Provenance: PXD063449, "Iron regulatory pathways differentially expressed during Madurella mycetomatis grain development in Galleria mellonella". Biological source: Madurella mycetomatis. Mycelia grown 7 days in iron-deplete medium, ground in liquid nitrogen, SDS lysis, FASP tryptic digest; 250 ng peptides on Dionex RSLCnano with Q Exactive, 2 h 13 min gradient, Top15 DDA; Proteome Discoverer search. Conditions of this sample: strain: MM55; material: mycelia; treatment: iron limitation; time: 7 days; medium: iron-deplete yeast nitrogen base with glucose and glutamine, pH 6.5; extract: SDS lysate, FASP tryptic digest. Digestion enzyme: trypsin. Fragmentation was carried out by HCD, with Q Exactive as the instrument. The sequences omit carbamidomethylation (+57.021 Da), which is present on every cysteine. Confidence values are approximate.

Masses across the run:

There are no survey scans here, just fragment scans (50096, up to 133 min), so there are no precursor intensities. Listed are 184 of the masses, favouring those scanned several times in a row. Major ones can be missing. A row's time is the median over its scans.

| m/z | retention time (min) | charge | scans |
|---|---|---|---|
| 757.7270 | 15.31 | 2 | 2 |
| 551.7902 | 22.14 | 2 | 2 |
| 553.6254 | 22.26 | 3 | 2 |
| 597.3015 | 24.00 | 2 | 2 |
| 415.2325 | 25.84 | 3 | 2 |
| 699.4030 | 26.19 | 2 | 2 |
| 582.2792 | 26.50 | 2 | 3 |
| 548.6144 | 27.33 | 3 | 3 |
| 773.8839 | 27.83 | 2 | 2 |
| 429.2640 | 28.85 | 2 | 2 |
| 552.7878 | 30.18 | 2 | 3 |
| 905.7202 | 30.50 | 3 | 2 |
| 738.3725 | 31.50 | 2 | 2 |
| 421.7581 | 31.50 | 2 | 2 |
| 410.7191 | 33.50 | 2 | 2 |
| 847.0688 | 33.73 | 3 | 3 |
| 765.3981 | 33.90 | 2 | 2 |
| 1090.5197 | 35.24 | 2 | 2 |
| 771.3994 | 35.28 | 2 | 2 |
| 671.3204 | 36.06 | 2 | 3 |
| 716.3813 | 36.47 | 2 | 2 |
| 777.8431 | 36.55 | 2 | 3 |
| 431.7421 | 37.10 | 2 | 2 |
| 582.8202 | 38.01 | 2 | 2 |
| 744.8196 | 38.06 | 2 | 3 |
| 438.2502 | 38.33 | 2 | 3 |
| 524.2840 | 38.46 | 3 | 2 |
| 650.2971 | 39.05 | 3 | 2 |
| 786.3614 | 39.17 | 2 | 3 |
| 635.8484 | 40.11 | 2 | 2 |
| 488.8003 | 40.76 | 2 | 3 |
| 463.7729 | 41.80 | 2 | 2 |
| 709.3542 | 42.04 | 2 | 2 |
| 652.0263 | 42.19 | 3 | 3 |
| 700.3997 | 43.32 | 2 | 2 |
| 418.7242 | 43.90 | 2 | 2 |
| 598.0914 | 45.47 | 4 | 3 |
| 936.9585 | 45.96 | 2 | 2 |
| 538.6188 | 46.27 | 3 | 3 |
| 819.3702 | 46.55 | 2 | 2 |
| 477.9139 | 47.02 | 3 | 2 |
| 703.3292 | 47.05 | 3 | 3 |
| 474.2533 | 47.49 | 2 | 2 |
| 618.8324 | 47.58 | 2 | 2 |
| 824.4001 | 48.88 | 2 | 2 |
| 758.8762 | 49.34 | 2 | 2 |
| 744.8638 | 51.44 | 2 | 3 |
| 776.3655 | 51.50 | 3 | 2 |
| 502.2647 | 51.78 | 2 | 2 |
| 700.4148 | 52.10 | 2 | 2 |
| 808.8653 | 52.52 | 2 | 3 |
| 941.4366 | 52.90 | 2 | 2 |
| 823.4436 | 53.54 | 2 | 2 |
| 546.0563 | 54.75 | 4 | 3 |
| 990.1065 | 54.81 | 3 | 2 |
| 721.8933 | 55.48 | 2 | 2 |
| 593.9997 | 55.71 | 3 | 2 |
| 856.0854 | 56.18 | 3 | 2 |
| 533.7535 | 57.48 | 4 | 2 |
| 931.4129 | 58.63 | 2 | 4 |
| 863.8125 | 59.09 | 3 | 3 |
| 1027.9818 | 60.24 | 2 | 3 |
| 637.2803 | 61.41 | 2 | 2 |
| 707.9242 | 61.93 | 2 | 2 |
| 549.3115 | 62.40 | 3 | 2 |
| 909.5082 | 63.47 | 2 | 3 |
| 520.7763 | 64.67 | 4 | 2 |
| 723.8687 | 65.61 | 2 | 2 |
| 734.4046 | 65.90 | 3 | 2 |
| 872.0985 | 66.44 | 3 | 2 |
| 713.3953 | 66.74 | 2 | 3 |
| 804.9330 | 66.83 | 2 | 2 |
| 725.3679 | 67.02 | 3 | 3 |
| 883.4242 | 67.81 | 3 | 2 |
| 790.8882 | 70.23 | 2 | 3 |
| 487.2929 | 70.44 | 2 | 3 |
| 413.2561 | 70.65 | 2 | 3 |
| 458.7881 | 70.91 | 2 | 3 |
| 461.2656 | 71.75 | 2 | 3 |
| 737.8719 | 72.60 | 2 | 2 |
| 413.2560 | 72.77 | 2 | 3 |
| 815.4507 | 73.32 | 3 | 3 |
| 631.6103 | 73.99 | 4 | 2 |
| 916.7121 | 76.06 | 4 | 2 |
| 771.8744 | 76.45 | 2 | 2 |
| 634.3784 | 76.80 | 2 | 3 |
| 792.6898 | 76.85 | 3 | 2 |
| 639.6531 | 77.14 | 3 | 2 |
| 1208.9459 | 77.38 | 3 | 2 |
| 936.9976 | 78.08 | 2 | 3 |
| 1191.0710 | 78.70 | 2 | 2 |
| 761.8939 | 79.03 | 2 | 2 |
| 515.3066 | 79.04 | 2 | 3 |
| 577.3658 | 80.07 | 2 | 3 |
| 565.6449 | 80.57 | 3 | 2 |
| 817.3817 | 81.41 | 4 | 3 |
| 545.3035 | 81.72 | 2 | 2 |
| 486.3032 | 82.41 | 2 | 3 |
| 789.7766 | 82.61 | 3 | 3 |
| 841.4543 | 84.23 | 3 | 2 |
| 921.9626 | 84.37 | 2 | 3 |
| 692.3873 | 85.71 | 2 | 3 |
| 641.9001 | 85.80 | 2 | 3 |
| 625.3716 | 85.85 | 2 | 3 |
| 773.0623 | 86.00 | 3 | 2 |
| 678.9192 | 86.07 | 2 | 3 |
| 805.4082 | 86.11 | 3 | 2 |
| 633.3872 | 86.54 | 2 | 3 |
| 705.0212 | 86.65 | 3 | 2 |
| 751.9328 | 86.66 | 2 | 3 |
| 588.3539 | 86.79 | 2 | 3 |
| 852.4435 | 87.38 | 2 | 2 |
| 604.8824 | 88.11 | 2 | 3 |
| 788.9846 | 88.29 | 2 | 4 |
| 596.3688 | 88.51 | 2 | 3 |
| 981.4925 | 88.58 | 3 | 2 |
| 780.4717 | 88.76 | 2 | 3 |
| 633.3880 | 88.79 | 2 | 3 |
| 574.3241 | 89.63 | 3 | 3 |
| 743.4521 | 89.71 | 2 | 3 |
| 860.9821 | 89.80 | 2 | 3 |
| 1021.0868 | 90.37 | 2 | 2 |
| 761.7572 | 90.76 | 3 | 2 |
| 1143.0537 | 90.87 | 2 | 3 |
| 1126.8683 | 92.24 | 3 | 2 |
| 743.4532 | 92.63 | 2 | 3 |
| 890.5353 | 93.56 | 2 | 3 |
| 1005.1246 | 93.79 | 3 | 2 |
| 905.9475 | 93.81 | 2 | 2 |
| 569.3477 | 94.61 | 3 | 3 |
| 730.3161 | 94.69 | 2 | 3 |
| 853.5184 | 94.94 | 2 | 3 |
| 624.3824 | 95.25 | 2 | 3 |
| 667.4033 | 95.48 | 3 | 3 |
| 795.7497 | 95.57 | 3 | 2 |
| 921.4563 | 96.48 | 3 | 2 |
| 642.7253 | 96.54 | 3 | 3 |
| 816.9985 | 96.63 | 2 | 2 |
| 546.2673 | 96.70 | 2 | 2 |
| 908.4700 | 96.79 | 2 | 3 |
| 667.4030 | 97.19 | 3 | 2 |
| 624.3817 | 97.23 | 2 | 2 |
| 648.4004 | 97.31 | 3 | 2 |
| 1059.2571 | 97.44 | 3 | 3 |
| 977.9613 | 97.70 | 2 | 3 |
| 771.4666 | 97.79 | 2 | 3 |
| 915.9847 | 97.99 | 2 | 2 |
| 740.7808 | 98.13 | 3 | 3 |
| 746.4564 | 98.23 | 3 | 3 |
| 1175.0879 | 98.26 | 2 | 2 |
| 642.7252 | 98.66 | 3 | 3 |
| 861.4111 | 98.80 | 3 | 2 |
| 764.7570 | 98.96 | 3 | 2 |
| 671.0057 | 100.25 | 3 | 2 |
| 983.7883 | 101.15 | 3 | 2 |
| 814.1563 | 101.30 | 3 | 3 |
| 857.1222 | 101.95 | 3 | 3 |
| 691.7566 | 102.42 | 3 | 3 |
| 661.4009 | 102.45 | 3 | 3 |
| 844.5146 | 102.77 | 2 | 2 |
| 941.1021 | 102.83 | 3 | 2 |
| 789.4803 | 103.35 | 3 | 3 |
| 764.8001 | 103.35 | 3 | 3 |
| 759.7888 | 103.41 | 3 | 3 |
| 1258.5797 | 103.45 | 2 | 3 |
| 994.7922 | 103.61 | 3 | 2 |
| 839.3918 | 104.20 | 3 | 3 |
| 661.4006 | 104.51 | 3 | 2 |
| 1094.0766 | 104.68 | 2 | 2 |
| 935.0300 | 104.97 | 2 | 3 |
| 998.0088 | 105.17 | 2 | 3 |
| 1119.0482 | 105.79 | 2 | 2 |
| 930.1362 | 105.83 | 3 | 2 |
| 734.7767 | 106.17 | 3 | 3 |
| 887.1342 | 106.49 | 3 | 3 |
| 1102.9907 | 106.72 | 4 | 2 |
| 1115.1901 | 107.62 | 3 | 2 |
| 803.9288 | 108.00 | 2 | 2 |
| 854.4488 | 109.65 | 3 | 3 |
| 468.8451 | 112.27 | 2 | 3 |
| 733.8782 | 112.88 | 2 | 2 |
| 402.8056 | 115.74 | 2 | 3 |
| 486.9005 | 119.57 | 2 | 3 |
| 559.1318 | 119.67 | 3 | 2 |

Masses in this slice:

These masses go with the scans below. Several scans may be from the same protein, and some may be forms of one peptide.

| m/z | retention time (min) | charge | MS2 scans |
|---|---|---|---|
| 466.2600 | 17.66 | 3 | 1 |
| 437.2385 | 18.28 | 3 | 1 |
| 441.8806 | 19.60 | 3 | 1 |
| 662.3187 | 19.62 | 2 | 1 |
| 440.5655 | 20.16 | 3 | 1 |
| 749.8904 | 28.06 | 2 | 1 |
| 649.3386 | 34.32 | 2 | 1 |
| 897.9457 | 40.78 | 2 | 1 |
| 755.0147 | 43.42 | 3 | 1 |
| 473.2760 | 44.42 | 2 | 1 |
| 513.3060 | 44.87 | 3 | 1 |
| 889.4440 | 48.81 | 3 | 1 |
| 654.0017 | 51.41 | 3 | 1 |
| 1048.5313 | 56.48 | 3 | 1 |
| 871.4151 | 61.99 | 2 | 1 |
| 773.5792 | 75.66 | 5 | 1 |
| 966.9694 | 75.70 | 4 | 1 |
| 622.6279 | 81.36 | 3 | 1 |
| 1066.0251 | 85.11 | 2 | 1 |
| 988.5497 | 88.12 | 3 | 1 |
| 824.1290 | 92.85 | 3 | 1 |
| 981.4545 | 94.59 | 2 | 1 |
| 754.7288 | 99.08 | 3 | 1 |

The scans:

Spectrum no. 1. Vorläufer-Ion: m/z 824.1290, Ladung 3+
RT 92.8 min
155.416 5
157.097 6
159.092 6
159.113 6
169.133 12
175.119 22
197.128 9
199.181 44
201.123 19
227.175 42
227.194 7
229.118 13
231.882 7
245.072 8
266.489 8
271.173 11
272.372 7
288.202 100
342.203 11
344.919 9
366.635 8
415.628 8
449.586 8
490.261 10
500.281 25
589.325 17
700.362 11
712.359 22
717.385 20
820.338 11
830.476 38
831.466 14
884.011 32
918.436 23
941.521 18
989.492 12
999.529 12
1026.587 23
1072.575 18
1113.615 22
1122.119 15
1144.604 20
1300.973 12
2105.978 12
Interpretation: LLVFDDLGRDVISPVLQVSDLR via the M+1 peak
Reliability: firm, 99%
What each peak is:
  169.133 internal PV-CO
  175.119 y1
  197.128 internal PV
  199.181 a2
  201.123 internal IS
  227.175 b2
  229.118 internal DL
  271.173 y2-NH3
  288.202 y2
  490.261 y4
  589.325 y5
  700.362 y6-NH3
  717.385 y6
  830.476 y7
  884.011 y16++
  941.521 y17++
  1026.587 y9
  1072.575 y19++
  1113.615 y10
  1122.119 y20++
  1144.604 b10

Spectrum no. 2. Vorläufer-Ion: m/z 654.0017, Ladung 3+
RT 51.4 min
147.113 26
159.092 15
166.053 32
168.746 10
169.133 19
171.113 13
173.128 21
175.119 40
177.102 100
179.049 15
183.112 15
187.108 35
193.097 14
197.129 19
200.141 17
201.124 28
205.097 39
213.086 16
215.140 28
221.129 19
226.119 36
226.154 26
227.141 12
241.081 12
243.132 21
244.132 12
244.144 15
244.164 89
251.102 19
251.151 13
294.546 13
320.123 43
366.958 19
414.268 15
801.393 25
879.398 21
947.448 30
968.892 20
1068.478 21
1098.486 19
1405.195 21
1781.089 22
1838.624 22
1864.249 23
Interpretation: GFDVVDKGEVIEEEGLPK
Reliability: good, 90%
What each peak is:
  147.113 y1
  177.102 a2
  205.097 b2
  226.154 y2-H2O
  227.141 y2-NH3
  244.164 y2
  320.123 b3
  414.268 y4
  801.393 y7
  947.448 b9

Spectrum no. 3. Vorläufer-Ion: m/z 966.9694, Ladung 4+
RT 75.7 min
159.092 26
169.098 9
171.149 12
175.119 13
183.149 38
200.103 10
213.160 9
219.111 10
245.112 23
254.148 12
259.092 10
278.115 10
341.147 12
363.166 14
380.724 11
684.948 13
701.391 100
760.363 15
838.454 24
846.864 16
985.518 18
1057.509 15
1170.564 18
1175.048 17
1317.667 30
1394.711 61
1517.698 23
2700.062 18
Interpretation: VVPLPGHTEDHVGYWIADNVFCGDSLFHPSLGTAR via the M+1 peak
Reliability: tentative, 55%
Could also be: VVPLPGHTEDHVGYWIADN[Deamidated]VFCGDSLFHPSLGTAR - speculative, 5%
What each peak is under the best match:
  159.092 imm W
  171.149 a2
  175.119 y1
  701.391 y7
  838.454 y8
  985.518 y9
  1517.698 y14

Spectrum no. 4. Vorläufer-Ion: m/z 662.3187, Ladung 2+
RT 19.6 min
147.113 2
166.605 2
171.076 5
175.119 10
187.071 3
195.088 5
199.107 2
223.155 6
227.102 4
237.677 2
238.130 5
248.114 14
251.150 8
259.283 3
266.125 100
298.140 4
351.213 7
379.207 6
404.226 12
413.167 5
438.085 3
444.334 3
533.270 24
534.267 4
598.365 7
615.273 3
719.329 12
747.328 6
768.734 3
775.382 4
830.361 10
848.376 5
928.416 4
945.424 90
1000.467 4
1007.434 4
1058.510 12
Interpretation: AGHLPEADEAGTR
Reliability: firm, 99%
What each peak is:
  175.119 y1
  187.071 internal AD
  195.088 internal GH
  199.107 internal PE-CO
  223.155 internal HL-CO
  227.102 internal PE
  238.130 a3
  248.114 b3-H2O
  251.150 internal HL
  266.125 b3
  298.140 internal PEA
  351.213 a4
  379.207 b4
  404.226 y4
  413.167 internal PEAD
  533.270 y5
  719.329 y7
  830.361 y8-H2O
  848.376 y8
  945.424 y9
  1058.510 y10

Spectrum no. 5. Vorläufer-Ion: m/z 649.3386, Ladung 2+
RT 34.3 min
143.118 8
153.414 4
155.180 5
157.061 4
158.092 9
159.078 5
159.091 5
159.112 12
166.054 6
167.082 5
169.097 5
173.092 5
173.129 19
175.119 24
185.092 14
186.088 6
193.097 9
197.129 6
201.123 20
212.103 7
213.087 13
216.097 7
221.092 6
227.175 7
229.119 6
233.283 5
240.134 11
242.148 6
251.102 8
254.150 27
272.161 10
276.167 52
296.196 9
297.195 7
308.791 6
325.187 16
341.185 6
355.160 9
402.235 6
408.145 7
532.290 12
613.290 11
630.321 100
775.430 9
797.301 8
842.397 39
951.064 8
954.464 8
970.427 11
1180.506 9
Interpretation: ASILAPDPAADTR
Reliability: firm, 99%
What each peak is:
  158.092 y1-NH3
  159.078 b2
  169.097 internal AP
  173.129 internal SI-CO
  175.119 y1
  185.092 internal PD-CO
  201.123 internal SI
  213.087 internal PD
  227.175 internal IL
  240.134 internal PAA
  254.150 b3-H2O
  272.161 b3
  276.167 y2
  355.160 internal DPAA
  613.290 y6-NH3
  630.321 y6
  842.397 y8

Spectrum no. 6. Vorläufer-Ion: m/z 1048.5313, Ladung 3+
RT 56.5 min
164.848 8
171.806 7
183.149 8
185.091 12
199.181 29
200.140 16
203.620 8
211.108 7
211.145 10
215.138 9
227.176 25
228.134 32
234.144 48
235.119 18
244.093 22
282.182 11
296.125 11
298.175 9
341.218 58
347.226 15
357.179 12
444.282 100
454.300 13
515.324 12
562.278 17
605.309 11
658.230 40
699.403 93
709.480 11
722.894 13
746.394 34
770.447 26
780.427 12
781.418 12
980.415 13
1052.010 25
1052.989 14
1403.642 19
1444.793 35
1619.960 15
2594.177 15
Interpretation: ILNLNETLEPSENDDPHANAALAPSAPISK via the M+2 peak
Reliability: fair, 75%
Could also be: ILNLNETLEPSEN[Deamidated]DDPHANAALAPSAPISK via the M+1 peak - speculative, 10%
What each peak is under the best match:
  183.149 internal PI-CO
  185.091 internal PS
  199.181 a2
  200.140 internal LN-CO
  211.145 internal PI
  215.138 internal TL
  227.176 b2
  228.134 internal LN
  234.144 y2
  235.119 internal PH
  244.093 internal NE
  282.182 internal LAP
  298.175 internal PIS
  341.218 b3
  347.226 y3
  357.179 internal LNE
  444.282 y4
  454.300 b4
  515.324 y5
  658.230 internal PSENDD
  699.403 y7
  722.894 y15++
  770.447 y8
  780.427 y16++
  781.418 b7-NH3
  1444.793 y15

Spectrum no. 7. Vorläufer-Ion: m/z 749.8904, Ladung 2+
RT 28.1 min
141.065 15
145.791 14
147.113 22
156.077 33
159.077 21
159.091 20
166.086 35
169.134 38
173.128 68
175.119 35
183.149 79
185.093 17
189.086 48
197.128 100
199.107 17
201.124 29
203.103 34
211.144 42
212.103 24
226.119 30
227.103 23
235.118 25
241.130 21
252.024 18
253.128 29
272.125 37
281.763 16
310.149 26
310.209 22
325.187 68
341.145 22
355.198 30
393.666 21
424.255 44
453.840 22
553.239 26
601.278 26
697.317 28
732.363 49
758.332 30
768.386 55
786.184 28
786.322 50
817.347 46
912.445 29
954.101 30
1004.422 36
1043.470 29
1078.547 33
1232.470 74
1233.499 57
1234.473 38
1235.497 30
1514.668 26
Interpretation: no confident match

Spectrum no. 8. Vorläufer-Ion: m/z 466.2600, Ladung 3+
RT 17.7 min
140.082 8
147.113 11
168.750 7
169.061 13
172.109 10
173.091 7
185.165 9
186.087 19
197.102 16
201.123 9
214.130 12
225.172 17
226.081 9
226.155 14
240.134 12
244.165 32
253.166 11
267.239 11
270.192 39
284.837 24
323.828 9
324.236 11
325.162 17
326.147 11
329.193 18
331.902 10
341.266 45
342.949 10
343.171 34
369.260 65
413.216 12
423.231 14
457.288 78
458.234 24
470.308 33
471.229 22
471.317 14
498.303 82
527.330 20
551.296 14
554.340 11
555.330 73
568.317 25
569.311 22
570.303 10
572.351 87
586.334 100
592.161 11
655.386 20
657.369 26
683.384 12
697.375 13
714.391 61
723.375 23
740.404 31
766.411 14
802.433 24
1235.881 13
Interpretation: RLVEGQGAEGRPK
Reliability: firm, 99%
What each peak is:
  147.113 y1
  186.087 internal GQ
  214.130 internal GR
  226.155 y2-H2O
  244.165 y2
  253.166 b2-NH3
  270.192 b2
  325.162 internal EGR-H2O
  329.193 y6++
  341.266 a3
  343.171 internal EGR
  369.260 b3
  413.216 y8-NH3++
  457.288 y4
  470.308 a4
  498.303 b4
  527.330 a5
  555.330 b5
  568.317 y5-H2O
  569.311 y5-NH3
  586.334 y5
  655.386 a6
  657.369 y6
  683.384 b6
  714.391 y7
  723.375 b7-NH3
  740.404 b7

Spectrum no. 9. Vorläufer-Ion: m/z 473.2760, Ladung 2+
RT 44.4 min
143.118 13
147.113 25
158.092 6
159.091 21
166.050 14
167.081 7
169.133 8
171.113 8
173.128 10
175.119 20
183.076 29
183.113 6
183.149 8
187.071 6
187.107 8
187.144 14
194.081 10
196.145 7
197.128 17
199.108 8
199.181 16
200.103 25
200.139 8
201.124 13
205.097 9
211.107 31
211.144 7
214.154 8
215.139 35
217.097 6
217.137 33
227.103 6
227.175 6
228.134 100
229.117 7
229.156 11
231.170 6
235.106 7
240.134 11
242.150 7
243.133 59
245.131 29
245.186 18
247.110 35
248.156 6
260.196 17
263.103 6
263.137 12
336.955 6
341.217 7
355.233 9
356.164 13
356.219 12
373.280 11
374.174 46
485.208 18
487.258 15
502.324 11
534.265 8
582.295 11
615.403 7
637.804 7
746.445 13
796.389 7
Interpretation: AQMLELIK
Reliability: good, 90%
What each peak is:
  147.113 y1
  183.076 b2-NH3
  200.103 b2
  260.196 y2
  373.280 y3
  502.324 y4
  615.403 y5
  746.445 y6

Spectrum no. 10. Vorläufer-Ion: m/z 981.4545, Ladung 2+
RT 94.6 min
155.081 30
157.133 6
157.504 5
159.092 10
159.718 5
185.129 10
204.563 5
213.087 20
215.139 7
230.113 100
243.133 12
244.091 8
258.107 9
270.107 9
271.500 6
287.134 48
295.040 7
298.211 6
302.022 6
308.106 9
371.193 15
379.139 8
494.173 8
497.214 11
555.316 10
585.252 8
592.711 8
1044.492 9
Interpretation: no peptide assigned

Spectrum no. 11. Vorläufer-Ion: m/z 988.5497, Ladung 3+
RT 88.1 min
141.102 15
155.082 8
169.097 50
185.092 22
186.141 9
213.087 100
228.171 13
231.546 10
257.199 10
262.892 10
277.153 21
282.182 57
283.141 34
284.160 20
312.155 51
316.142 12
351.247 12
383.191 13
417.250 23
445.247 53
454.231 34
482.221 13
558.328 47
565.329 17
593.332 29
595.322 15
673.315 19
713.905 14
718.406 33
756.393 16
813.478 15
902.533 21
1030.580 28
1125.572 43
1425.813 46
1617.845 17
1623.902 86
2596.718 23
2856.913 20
Interpretation: AAIPDVPAIYLVDPTPANLQAITNDLKK via the M+2 peak
Reliability: tentative, 60%
What each peak is:
  228.171 a3
  282.182 internal AIP
  283.141 internal PAN
  312.155 internal PDV
  383.191 internal DVPA
  445.247 internal PAIY
  558.328 internal PAIYL
  595.322 internal PANLQA
  718.406 y6
  813.478 y7-H2O
  902.533 y8
  1030.580 y9
  1425.813 y13
  1623.902 y15

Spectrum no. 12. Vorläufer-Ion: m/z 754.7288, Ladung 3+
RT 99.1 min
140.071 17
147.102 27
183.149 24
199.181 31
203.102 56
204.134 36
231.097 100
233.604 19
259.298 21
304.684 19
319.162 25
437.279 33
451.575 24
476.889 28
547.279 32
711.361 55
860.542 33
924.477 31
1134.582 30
Interpretation: TELLETLSDIKDMLIEVDGK
Reliability: tentative, 60%
What each peak is:
  203.102 a2
  204.134 y2
  231.097 b2
  319.162 y3
  547.279 y5

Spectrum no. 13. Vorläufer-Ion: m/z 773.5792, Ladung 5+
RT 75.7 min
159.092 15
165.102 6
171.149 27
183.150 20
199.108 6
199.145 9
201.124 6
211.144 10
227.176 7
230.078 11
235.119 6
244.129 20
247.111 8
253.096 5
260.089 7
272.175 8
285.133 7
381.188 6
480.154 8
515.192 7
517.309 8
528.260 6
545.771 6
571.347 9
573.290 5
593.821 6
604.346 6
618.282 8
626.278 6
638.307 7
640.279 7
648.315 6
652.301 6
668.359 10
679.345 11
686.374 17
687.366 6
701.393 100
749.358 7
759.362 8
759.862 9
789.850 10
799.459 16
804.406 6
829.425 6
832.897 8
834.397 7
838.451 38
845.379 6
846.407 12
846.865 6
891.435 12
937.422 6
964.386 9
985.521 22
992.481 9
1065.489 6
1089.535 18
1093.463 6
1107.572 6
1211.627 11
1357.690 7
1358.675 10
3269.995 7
Interpretation: VVPLPGHTEDHVGYWIADNVFCGDSLFHPSLGTAR
Reliability: good, 90%
What each peak is:
  159.092 imm W
  165.102 y3-H2O++
  171.149 a2
  199.145 b2
  260.089 internal GDS
  480.154 internal FCGD
  517.309 y5
  604.346 y6
  679.345 y13++
  701.393 y7
  759.362 y14++
  759.862 y14++ M+1
  832.897 y15++
  838.451 y8
  985.521 y9
  1357.690 y13

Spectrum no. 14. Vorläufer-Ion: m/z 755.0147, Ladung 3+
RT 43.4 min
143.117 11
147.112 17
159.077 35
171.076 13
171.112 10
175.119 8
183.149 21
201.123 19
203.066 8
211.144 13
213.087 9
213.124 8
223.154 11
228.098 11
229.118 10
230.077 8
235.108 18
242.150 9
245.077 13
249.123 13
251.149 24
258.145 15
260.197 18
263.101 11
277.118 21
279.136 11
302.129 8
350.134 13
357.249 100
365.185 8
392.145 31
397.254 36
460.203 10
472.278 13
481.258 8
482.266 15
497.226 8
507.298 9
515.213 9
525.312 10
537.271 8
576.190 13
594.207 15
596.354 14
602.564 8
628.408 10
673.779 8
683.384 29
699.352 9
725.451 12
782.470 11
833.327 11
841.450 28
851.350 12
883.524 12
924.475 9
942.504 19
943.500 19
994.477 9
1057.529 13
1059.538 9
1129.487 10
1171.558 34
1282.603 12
Interpretation: TGVSDFEDLQNDTSASAQHLK
Reliability: good, 90%
What each peak is:
  147.112 y1
  159.077 b2
  258.145 b3
  260.197 y2
  350.134 internal SDF
  392.145 internal DFE
  397.254 y3
  460.203 b5
  525.312 y4
  596.354 y5
  683.384 y6
  833.327 b8-H2O
  841.450 y8
  851.350 b8
  924.475 y9-H2O
  942.504 y9
  943.500 y9 M+1
  1057.529 y10
  1171.558 y11
  1282.603 y12-NH3

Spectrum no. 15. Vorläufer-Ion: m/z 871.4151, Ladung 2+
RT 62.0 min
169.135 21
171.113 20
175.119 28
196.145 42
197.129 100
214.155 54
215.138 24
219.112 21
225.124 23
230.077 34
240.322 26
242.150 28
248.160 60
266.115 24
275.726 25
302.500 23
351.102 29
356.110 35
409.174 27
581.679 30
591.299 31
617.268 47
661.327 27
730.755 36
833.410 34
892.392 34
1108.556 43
Interpretation: QLDNYFQLEEDVTK
Reliability: good, 85%
What each peak is:
  214.155 a2
  225.124 b2-NH3
  242.150 b2
  248.160 y2
  591.299 y5
  892.392 b7-NH3
  1108.556 y9

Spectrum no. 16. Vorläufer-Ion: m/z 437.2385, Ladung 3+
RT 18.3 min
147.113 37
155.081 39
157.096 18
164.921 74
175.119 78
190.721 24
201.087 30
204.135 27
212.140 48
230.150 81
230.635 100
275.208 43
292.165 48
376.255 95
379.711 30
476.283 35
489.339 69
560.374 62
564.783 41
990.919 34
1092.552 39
Interpretation: YKEEAEAITKK
Reliability: firm, 99%
What each peak is:
  147.113 y1
  275.208 y2
  292.165 b2
  376.255 y3
  489.339 y4
  560.374 y5

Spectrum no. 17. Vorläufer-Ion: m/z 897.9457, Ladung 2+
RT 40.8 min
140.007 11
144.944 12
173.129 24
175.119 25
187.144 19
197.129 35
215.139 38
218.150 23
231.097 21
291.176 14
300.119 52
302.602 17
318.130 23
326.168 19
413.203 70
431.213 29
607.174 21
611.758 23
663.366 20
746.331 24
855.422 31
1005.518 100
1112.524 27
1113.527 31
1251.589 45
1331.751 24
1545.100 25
Interpretation: ITESIMDPSSASSSAIAK
Reliability: good, 90%
What each peak is:
  187.144 a2
  197.129 b2-H2O
  215.139 b2
  218.150 y2
  231.097 internal TE
  300.119 internal DPS
  318.130 internal TES
  326.168 b3-H2O
  413.203 b4-H2O
  431.213 b4
  663.366 y7
  1005.518 y11
  1251.589 y13

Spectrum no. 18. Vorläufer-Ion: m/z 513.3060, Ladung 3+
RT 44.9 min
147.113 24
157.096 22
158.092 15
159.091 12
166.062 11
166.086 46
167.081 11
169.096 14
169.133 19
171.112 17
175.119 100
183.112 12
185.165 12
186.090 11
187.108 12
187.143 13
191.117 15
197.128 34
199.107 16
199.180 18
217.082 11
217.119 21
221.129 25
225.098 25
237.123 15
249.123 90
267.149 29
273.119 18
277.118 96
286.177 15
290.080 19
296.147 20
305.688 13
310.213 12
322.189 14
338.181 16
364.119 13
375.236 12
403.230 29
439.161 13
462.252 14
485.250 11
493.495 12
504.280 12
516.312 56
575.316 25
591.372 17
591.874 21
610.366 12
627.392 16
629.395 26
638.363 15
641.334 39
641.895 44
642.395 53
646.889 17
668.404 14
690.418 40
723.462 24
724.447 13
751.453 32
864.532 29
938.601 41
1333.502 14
Interpretation: GTPTSRPVLIILDR
Reliability: firm, 99%
What each peak is:
  158.092 y1-NH3
  175.119 y1
  273.119 y2-NH3
  310.213 internal PVL
  403.230 y3
  516.312 y4
  591.372 y10++
  591.874 y10++ M+1
  629.395 y5
  638.363 internal PTSRPV
  641.895 y11++
  642.395 y11++ M+1
  690.418 y12++
  938.601 y8

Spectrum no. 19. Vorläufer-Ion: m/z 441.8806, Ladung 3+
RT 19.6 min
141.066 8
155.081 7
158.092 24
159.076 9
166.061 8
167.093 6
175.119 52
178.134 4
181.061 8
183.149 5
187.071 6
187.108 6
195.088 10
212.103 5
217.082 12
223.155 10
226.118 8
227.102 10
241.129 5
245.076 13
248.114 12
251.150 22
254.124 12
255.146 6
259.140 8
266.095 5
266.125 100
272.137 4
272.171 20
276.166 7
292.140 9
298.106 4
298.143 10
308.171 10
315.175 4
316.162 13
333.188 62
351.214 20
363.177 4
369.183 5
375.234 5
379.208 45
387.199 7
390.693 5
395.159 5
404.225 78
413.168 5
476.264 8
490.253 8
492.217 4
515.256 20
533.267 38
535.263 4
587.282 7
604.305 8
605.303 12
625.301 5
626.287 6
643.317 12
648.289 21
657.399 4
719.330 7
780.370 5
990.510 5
Same neutral mass as scan 4, at another charge and at about the same time. Shared peaks include scan 4's b3, b4, y1, y4, y5 and y7.
Interpretation: AGHLPEADEAGTR
Reliability: firm, 99%
What each peak is:
  141.066 internal GT-H2O
  158.092 y1-NH3
  159.076 internal GT
  167.093 internal GH-CO
  175.119 y1
  187.071 internal AD
  195.088 internal GH
  217.082 internal DE-CO
  223.155 internal HL-CO
  227.102 internal PE
  245.076 internal DE
  248.114 b3-H2O
  251.150 internal HL
  259.140 y2-NH3
  266.125 b3
  276.166 y2
  308.171 internal GHL
  315.175 y3-H2O
  316.162 y3-NH3
  333.188 y3
  351.214 a4
  379.208 b4
  387.199 y4-NH3
  404.225 y4
  413.168 internal PEAD
  476.264 b5
  515.256 y5-H2O
  533.267 y5
  605.303 b6
  648.289 y6
  719.330 y7

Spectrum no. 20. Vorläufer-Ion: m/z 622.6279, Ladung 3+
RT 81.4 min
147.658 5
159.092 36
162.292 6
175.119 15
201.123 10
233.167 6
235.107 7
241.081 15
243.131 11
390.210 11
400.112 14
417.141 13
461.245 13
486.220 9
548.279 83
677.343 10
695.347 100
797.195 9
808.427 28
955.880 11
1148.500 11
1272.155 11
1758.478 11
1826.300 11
Interpretation: AAWDDIEEQLFSANTR
Reliability: good, 90%
What each peak is:
  159.092 imm W
  175.119 y1
  235.107 internal FS
  390.210 y3
  417.141 internal WDD
  461.245 y4
  548.279 y5
  677.343 y6-H2O
  695.347 y6
  808.427 y7

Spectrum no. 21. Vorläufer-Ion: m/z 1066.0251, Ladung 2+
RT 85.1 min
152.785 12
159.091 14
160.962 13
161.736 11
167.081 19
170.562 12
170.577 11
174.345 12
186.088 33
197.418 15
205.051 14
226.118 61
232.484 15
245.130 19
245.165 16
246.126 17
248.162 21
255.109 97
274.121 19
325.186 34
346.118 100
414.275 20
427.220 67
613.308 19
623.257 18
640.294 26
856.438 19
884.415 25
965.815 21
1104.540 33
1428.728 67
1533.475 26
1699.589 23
Interpretation: NACLPFPQVAEDIDAELTK
Reliability: good, 90%
What each peak is:
  186.088 b2
  248.162 y2
  325.186 internal PQV
  346.118 b3
  640.294 internal PQVAED
  1104.540 y10
  1428.728 y13

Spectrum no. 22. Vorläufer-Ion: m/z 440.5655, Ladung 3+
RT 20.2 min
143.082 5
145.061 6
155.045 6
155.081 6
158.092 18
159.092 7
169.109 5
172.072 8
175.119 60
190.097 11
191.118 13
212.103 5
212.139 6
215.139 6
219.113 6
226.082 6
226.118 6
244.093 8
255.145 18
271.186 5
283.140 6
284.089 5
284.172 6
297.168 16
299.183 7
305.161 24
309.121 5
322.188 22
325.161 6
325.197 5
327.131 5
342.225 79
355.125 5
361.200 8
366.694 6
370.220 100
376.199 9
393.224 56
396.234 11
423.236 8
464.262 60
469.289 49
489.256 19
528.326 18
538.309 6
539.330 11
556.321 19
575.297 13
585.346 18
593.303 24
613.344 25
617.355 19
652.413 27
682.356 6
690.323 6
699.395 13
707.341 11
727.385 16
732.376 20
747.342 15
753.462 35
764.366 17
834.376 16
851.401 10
Interpretation: not identified

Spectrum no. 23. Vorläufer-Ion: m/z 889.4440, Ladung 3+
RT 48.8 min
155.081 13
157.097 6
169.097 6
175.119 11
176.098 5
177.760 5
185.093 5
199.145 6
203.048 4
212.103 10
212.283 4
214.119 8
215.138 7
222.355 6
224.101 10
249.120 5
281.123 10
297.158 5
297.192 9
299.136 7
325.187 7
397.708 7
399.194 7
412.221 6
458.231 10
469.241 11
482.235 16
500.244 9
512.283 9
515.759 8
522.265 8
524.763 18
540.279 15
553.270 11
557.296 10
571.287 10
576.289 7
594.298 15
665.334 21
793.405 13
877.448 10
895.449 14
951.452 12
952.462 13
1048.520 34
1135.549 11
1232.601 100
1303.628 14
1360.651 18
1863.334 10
Interpretation: AAAGGATAPGGLPGSGLGAPSPGTQASFGQR
Reliability: firm, 99%
What each peak is:
  155.081 internal PG
  157.097 internal PS-CO
  169.097 internal AP
  175.119 y1
  185.093 internal PS
  212.103 internal PGG
  214.119 b3
  299.136 internal PGSG
  325.187 internal PGGL
  399.194 b6
  412.221 internal PGSGL
  469.241 internal PGSGLG
  482.235 b7-H2O
  500.244 b7
  515.759 y10-H2O++
  524.763 y10++
  553.270 b8-H2O
  571.287 b8
  576.289 y5-H2O
  594.298 y5
  665.334 y6
  793.405 y7
  877.448 b12-H2O
  895.449 b12
  951.452 y9
  952.462 y9 M+1
  1048.520 y10
  1135.549 y11
  1232.601 y12
  1303.628 y13
  1360.651 y14

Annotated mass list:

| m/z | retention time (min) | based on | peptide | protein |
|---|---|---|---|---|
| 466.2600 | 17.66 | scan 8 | RLVEGQGAEGRPK | Beta-lactamase hydrolase-like protein (A0A175W8N5) |
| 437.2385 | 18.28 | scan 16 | YKEEAEAITKK | Protein sly1 (A0A175WBB9) |
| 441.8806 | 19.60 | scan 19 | AGHLPEADEAGTR | Beta-lactamase hydrolase-like protein (A0A175W8N5) |
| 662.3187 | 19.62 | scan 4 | AGHLPEADEAGTR | Beta-lactamase hydrolase-like protein (A0A175W8N5) |
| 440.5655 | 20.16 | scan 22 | no label | - |
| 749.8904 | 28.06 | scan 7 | no label | - |
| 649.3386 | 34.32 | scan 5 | ASILAPDPAADTR | Ring assembly protein 3 (A0A175WIR4) |
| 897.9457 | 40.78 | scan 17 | ITESIMDPSSASSSAIAK | Protein sly1 (A0A175WBB9) |
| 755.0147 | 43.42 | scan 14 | TGVSDFEDLQNDTSASAQHLK | Protein sly1 (A0A175WBB9) |
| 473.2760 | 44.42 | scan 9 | AQMLELIK | Protein sly1 (A0A175WBB9) |
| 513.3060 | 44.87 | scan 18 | GTPTSRPVLIILDR | Protein sly1 (A0A175WBB9) |
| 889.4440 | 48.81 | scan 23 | AAAGGATAPGGLPGSGLGAPSPGTQASFGQR | Protein sly1 (A0A175WBB9) |
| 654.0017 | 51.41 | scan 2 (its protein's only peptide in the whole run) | GFDVVDKGEVIEEEGLPK | non-specific serine/threonine protein kinase (A0A175W9S2) (rests on one peptide) |
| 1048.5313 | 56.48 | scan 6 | ILNLNETLEPSENDDPHANAALAPSAPISK via the M+2 peak (uncertain) | Protein sly1 (A0A175WBB9) |
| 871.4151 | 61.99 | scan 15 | QLDNYFQLEEDVTK | Protein sly1 (A0A175WBB9) |
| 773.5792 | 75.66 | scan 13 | VVPLPGHTEDHVGYWIADNVFCGDSLFHPSLGTAR | Beta-lactamase hydrolase-like protein (A0A175W8N5) |
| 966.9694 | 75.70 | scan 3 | VVPLPGHTEDHVGYWIADNVFCGDSLFHPSLGTAR via the M+1 peak (uncertain) | Beta-lactamase hydrolase-like protein (A0A175W8N5), if the peptide is right |
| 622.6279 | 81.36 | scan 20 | AAWDDIEEQLFSANTR | Ring assembly protein 3 (A0A175WIR4) |
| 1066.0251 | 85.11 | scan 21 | NACLPFPQVAEDIDAELTK | Protein sly1 (A0A175WBB9) |
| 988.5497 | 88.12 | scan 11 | AAIPDVPAIYLVDPTPANLQAITNDLKK via the M+2 peak (uncertain) | Protein sly1 (A0A175WBB9), if the peptide is right |
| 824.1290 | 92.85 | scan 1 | LLVFDDLGRDVISPVLQVSDLR via the M+1 peak | Protein sly1 (A0A175WBB9) |
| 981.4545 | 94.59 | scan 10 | no label | - |
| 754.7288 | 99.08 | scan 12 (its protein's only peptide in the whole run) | TELLETLSDIKDMLIEVDGK (uncertain) | Exocyst complex component EXO84 (A0A150ASA6), if the peptide is right (rests on one peptide) |

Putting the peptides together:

- Scans 1, 6, 9, 14, 15, 16, 17, 18, 21 and 23: 10 peptides of Protein sly1 (MMYC01_202235, A0A175WBB9). These scans cover residues 19-48, 56-77, 262-275, 336-386, 420-433, 437-444, 576-593 and 619-649 of its 715 residues. Scan 11 may belong here too.
- Scans 4, 8, 13 and 19: 3 peptides of Beta-lactamase hydrolase-like protein (MMYC01_203764, A0A175W8N5). These scans cover residues 165-177, 225-259 and 352-364 of its 376 residues. Scan 3 may belong here too.
- Scans 5 and 20: 2 peptides of Ring assembly protein 3 (MMYC01_200733, A0A175WIR4). These scans cover residues 491-503 and 532-547 of its 701 residues.